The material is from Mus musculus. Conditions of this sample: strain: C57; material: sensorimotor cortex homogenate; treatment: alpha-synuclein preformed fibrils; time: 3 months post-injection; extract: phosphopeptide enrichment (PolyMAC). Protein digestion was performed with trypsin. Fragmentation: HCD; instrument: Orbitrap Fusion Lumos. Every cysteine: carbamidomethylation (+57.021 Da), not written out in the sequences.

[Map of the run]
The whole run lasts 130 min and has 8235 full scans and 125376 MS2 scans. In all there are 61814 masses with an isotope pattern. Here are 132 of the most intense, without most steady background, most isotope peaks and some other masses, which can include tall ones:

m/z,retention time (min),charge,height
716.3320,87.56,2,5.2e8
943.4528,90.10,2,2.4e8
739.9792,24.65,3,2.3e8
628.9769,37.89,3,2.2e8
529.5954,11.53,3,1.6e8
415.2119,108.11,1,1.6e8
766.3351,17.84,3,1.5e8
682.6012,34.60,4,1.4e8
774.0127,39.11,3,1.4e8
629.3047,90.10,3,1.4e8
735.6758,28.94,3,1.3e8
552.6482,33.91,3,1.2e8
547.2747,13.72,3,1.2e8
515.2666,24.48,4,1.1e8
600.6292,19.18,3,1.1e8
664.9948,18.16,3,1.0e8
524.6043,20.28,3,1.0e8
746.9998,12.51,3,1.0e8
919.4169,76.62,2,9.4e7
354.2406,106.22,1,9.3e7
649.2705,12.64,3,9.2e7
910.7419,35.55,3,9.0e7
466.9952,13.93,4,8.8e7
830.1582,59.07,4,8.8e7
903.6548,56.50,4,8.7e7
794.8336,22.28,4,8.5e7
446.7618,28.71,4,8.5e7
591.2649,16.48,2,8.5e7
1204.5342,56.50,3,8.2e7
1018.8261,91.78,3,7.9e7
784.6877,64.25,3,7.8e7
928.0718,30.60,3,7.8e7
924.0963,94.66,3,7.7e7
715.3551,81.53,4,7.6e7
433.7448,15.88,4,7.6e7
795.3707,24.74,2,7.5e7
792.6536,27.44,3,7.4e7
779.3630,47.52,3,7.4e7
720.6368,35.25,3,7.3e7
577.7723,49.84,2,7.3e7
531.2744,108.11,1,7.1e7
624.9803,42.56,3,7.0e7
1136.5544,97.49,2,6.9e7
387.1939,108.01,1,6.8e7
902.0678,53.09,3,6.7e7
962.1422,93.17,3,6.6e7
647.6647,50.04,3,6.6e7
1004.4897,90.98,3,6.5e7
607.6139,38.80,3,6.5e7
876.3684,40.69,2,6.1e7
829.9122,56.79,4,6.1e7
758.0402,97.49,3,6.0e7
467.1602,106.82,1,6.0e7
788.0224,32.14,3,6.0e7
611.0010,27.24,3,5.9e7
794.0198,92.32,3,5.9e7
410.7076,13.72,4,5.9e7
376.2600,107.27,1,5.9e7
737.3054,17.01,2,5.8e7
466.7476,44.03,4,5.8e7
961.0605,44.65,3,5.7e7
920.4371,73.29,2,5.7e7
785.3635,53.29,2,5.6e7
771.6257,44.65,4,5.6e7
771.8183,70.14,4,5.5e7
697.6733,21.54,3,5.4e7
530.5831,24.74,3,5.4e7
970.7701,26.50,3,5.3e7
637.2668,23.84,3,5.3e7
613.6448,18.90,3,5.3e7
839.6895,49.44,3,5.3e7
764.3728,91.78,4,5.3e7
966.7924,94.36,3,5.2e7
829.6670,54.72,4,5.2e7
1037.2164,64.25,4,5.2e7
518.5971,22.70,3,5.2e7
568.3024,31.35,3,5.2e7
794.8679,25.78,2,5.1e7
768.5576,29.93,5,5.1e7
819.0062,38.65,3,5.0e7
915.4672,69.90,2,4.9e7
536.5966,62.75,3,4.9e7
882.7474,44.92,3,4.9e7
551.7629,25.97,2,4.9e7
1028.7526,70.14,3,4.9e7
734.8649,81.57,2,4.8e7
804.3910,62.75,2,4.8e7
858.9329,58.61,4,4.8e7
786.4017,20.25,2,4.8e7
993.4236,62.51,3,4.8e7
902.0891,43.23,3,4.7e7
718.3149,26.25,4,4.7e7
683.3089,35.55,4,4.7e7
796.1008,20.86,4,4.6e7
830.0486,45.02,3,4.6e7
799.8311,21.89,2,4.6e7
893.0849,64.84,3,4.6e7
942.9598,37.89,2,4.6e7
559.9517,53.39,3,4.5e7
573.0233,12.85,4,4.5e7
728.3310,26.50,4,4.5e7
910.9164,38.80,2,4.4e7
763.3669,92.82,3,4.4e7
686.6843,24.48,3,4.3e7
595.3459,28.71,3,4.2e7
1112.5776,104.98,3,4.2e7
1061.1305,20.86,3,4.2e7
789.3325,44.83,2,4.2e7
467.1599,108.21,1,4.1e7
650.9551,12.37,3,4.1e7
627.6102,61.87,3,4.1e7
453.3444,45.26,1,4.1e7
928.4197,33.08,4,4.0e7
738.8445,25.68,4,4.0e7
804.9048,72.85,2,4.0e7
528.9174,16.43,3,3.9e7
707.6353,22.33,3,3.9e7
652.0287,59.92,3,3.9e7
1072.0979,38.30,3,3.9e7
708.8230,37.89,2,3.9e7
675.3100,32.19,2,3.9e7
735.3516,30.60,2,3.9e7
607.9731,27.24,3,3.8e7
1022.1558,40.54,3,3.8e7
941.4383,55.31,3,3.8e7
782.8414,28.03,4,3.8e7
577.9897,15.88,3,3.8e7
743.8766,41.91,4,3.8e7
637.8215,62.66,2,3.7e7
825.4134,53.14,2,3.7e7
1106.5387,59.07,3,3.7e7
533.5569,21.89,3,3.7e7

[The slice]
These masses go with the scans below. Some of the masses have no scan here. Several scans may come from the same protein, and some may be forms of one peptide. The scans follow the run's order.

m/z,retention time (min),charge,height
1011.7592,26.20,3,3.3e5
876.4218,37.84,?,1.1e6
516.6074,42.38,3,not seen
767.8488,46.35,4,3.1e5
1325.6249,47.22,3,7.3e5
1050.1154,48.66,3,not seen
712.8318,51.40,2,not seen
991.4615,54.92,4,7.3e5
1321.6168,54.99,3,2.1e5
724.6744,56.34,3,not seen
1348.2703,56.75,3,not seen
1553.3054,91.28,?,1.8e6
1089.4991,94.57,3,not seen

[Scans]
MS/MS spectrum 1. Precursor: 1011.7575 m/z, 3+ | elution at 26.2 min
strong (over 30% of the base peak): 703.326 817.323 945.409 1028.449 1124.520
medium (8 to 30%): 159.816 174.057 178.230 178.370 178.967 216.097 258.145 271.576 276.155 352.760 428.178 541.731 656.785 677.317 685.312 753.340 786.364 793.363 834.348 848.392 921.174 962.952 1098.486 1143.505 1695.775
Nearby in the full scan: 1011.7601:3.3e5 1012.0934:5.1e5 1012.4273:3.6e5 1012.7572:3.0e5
Peak assignments: y2 276.16 | y7 703.33 | b1 174.06 | b8 945.41 | y2-H2O 258.15 | y7-H2O 685.31 | y8-H3PO4 786.36 | b9-H3PO4 1028.45 | b15-H3PO4 1695.78 | b15-H3PO4^2 848.39 | internal-QS 216.10 | internal-PSGAD 428.18
Match: (+42.01)-MEEGGRDKT(+79.97)PVQSQQPSATT(+79.97)PSGADEK (0.40); alternatively (+42.01)-MEEGGRDKTPVQS(+79.97)QQPSATT(+79.97)PSGADEK (0.35)

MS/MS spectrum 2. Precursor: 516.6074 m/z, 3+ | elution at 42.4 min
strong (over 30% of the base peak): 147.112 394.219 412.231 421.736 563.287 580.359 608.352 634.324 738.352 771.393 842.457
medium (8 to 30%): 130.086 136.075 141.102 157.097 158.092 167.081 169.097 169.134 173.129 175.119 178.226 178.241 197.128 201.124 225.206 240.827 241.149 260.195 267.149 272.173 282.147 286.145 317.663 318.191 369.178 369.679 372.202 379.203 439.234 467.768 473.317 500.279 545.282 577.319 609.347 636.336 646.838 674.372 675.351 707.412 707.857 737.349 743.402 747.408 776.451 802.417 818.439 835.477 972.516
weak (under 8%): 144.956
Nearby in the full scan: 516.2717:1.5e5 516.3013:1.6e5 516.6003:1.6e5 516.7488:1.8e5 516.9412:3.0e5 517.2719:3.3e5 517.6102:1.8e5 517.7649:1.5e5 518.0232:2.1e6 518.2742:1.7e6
Peak assignments: none
Match: no reliable match
Part of the spectrum fits: MQKEITALAPSTMK (3+), giving y1 147.11 | y3 379.20 | y5 563.29 | y6 634.32 | y7 747.41 | b7 802.42 | y8 818.44

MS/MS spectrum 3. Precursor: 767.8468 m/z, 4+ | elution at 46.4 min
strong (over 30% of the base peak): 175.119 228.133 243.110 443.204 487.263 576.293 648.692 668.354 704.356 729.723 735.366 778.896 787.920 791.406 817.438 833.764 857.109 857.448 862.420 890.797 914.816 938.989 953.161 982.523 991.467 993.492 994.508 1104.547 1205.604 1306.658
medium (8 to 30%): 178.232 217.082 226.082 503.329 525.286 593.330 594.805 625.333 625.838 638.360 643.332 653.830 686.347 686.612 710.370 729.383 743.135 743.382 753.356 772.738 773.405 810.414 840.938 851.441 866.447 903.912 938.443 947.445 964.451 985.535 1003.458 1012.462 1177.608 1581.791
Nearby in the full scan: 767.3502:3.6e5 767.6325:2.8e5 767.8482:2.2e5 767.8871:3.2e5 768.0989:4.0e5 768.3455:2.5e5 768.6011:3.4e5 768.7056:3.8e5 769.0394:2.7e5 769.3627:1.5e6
Peak assignments: y1 175.12 | y4 503.33 | y7 862.42 | y8 991.47 | y9 1104.55 | y10 1205.60 | y11 1306.66 | y11^2 653.83 | b6 576.29 | b7 704.36 | b8 817.44 | y6-H2O 729.38 | y16-H3PO4^2 903.91 | y17-H3PO4^2 947.45 | b7-H2O 686.35
Match: KSSSSVQLMESSES(+79.97)TNTTIEDEDTKVR (0.40); alternatively KSSSSVQLMESS(+79.97)ESTNTTIEDEDTKVR (0.35); alternatively KSSSSVQLMES(+79.97)SESTNTTIEDEDTKVR (0.10); alternatively KSSSSVQLMESSEST(+79.97)NTTIEDEDTKVR (0.05)

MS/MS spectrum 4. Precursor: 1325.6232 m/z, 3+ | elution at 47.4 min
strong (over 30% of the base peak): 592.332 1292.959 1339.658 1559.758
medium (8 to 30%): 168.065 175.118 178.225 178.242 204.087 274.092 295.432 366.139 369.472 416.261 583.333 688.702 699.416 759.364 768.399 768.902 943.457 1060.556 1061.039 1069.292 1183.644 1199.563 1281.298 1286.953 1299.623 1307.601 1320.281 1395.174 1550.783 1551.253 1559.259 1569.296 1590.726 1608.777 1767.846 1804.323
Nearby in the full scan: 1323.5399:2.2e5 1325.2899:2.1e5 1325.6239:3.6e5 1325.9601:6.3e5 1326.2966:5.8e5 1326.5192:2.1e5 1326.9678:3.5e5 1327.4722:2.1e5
Peak assignments: none
Match: unassigned

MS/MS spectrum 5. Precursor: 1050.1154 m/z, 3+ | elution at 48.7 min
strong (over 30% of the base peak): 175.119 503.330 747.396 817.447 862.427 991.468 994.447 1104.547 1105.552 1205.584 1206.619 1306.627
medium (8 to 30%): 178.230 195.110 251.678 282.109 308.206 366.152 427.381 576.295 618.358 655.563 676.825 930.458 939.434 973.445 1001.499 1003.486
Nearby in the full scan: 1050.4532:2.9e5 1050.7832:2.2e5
Peak assignments: y1 175.12 | y4 503.33 | y5 618.36 | y6 747.40 | y7 862.43 | y8 991.47 | y9 1104.55 | y10 1205.58 | y11 1306.63 | b6 576.30 | b8 817.45 | y8-H2O 973.45 | b9-H2O 930.46 | y9+i 1105.55
Match: KSSSSVQLMES(+79.97)SES(+79.97)TNTTIEDEDTKVR (0.20); alternatively KSSSSVQLMES(+79.97)S(+79.97)ESTNTTIEDEDTKVR (0.20); alternatively KSSSSVQLMESS(+79.97)ES(+79.97)TNTTIEDEDTKVR (0.15); alternatively KSSSSVQLMESSES(+79.97)T(+79.97)NTTIEDEDTKVR (0.10)

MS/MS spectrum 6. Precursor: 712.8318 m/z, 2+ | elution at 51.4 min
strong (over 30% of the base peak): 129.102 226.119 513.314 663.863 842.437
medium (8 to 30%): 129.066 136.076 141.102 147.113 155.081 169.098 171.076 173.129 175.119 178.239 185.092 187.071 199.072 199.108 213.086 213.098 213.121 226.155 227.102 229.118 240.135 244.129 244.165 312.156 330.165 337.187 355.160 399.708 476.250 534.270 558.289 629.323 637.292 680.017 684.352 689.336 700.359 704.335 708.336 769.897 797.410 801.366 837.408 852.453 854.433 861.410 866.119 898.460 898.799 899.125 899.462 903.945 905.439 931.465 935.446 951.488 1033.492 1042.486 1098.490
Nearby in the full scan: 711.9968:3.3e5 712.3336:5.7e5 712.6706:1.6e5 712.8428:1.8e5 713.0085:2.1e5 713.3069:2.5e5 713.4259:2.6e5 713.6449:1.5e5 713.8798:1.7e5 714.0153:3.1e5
Peak assignments: none
Match: not identified

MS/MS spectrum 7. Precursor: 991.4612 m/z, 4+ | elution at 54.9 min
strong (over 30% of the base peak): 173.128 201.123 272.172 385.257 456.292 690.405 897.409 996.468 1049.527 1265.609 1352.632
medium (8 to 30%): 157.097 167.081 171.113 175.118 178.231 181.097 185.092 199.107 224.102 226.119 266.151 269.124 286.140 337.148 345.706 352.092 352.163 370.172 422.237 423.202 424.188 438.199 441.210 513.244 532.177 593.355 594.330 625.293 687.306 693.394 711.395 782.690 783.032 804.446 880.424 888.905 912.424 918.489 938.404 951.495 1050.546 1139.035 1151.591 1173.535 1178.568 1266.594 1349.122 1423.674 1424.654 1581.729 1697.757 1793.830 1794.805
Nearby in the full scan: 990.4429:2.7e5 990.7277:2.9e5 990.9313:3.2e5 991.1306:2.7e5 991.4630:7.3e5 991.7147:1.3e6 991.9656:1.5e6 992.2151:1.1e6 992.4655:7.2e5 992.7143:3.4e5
Peak assignments: y1 175.12 | y2 272.17 | y3 385.26 | y4 456.29 | y5 593.36 | y6 690.41 | y6^2 345.71 | y7 804.45 | y8 918.49 | y9 1049.53 | y10 1178.57 | y11 1265.61 | y12 1352.63 | y13 1423.67 | y15 1581.73 | y17 1793.83 | y17^2 897.41 | y19^2 996.47 | y22^2 1139.04 | b2 201.12 | b8 711.40 | b13 1151.59 | y17-NH3^2 888.91 | y23-H3PO4^2 1173.54 | y36-H2O^2 1794.81 | b8-H2O 693.39 | a2 173.13 | internal-VG 157.10 | internal-PS-H2O 167.08 | internal-VA 171.11 | internal-PT-H2O 181.10 | internal-PS 185.09 | internal-PT 199.11 | internal-APG 226.12 | internal-PGN 269.12 | internal-PTS 286.14 | internal-PSS(+79.97) 352.09 | internal-PGNT 370.17 | internal-PGNTA 441.21
Match: TVVGPSVAPGNTAPSPSS(+79.97)PTSPTPDGTASSEMNNPHAIPR (0.55); alternatively TVVGPSVAPGNTAPS(+79.97)PSSPTSPTPDGTASSEMNNPHAIPR (0.25); alternatively TVVGPSVAPGNTAPSPSSPTS(+79.97)PTPDGTASSEMNNPHAIPR (0.10)

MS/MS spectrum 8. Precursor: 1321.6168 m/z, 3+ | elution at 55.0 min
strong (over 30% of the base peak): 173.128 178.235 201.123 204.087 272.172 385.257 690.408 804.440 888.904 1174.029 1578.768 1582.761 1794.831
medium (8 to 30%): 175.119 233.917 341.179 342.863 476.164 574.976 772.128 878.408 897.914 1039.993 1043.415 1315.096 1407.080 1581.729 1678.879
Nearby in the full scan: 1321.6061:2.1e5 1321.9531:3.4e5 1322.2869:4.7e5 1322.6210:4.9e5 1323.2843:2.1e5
Peak assignments: y1 175.12 | y2 272.17 | y3 385.26 | y6 690.41 | y7 804.44 | y15 1581.73 | y20^2 1039.99 | b2 201.12 | y17-NH3^2 888.90 | y36-H2O^2 1794.83 | a2 173.13 | internal-VGPS 341.18
Match: TVVGPSVAPGNTAPSPSS(+79.97)PTSPTPDGTASSEMNNPHAIPR (0.15); alternatively TVVGPSVAPGNTAPS(+79.97)PSSPTSPTPDGTASSEMNNPHAIPR (0.15); alternatively TVVGPSVAPGNTAPSPSSPTS(+79.97)PTPDGTASSEMNNPHAIPR (0.10)

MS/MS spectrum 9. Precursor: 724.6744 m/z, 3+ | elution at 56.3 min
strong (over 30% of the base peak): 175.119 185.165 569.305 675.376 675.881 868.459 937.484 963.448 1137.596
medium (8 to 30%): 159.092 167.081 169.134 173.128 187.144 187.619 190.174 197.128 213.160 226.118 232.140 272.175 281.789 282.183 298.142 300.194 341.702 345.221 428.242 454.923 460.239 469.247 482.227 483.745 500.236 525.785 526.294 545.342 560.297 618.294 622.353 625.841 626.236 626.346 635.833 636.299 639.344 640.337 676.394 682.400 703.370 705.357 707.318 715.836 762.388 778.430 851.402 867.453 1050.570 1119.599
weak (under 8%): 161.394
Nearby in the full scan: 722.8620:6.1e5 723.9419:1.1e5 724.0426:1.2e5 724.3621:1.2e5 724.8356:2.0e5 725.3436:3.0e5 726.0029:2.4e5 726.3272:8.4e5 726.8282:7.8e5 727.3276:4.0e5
Peak assignments: y1 175.12 | b3 300.19 | b9 937.48 | b9^2 469.25 | b10 1050.57 | b10^2 525.79 | b3-H2O 282.18 | b9-H2O^2 460.24 | b11-H3PO4 1119.60 | b11-H3PO4^2 560.30 | a2 173.13
Match: ISVSAAS(+79.97)KLLS(+79.97)NMMLQYR (0.20); alternatively ISVS(+79.97)AASKLLS(+79.97)NMMLQYR (0.10); alternatively IS(+79.97)VSAASKLLS(+79.97)NMMLQYR (0.05)

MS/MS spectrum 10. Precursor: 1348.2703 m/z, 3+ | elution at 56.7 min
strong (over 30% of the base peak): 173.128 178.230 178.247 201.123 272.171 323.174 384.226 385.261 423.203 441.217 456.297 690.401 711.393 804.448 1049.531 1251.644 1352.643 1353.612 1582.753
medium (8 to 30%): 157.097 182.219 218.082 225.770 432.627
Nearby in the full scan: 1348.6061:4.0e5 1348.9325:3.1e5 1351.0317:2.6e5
Peak assignments: y2 272.17 | y3 385.26 | y4 456.30 | y6 690.40 | y7 804.45 | y9 1049.53 | y12 1352.64 | b2 201.12 | b8 711.39 | a2 173.13 | internal-VG 157.10
Match: TVVGPSVAPGNTAPS(+79.97)PSSPTS(+79.97)PTPDGTASSEMNNPHAIPR (0.10); alternatively TVVGPSVAPGNTAPSPSS(+79.97)PTS(+79.97)PTPDGTASSEMNNPHAIPR (0.05); alternatively TVVGPSVAPGNTAPS(+79.97)PSS(+79.97)PTSPTPDGTASSEMNNPHAIPR (0.05)

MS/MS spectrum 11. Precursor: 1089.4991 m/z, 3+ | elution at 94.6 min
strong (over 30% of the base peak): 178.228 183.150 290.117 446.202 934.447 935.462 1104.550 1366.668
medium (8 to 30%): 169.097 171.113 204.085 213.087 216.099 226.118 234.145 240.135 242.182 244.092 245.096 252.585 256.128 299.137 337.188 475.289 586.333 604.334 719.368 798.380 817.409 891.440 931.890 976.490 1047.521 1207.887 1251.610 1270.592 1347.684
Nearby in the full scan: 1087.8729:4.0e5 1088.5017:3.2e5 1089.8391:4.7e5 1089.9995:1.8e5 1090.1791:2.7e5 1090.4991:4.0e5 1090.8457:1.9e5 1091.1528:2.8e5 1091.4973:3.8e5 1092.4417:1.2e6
Peak assignments: y2 234.15 | y4 475.29 | y5 604.33 | y6 719.37 | y8 934.45 | y9 1047.52 | y10 1104.55 | b3 290.12 | y25-H3PO4^2 1366.67 | b12-H3PO4 1347.68 | internal-LG 171.11 | internal-SQ 216.10 | internal-QD 244.09
Match: TGMFPS(+79.97)NFIKELSGESDELGISQDEQLSK (0.45); alternatively TGMFPSNFIKELSGES(+79.97)DELGISQDEQLSK (0.20); alternatively TGMFPSNFIKELS(+79.97)GESDELGISQDEQLSK (0.20)

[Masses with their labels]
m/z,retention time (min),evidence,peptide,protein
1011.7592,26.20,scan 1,(+42.01)-MEEGGRDKT(+79.97)PVQSQQPSATT(+79.97)PSGADEK (only a guess),"Psmd2, if the peptide is right"
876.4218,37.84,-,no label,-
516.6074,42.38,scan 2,no label,-
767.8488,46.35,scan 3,KSSSSVQLMESSES(+79.97)TNTTIEDEDTKVR (site uncertain),a variant or close relative of Camk2a
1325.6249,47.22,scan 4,no label,-
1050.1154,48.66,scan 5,KSSSSVQLMES(+79.97)SES(+79.97)TNTTIEDEDTKVR (only a guess),"a variant or close relative of Camk2a, if the peptide is right"
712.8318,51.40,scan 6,no label,-
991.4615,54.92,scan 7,TVVGPSVAPGNTAPSPSS(+79.97)PTSPTPDGTASSEMNNPHAIPR (site uncertain),Numb
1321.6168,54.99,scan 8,TVVGPSVAPGNTAPSPSS(+79.97)PTSPTPDGTASSEMNNPHAIPR (only a guess),"Numb, if the peptide is right"
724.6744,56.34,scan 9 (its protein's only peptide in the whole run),ISVSAAS(+79.97)KLLS(+79.97)NMMLQYR (only a guess),"Psmb8, if the peptide is right (rests on one peptide)"
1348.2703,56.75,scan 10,TVVGPSVAPGNTAPS(+79.97)PSSPTS(+79.97)PTPDGTASSEMNNPHAIPR (only a guess),"Numb, if the peptide is right"
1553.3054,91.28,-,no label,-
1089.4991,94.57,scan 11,TGMFPS(+79.97)NFIKELSGESDELGISQDEQLSK (site uncertain),Sh3kbp1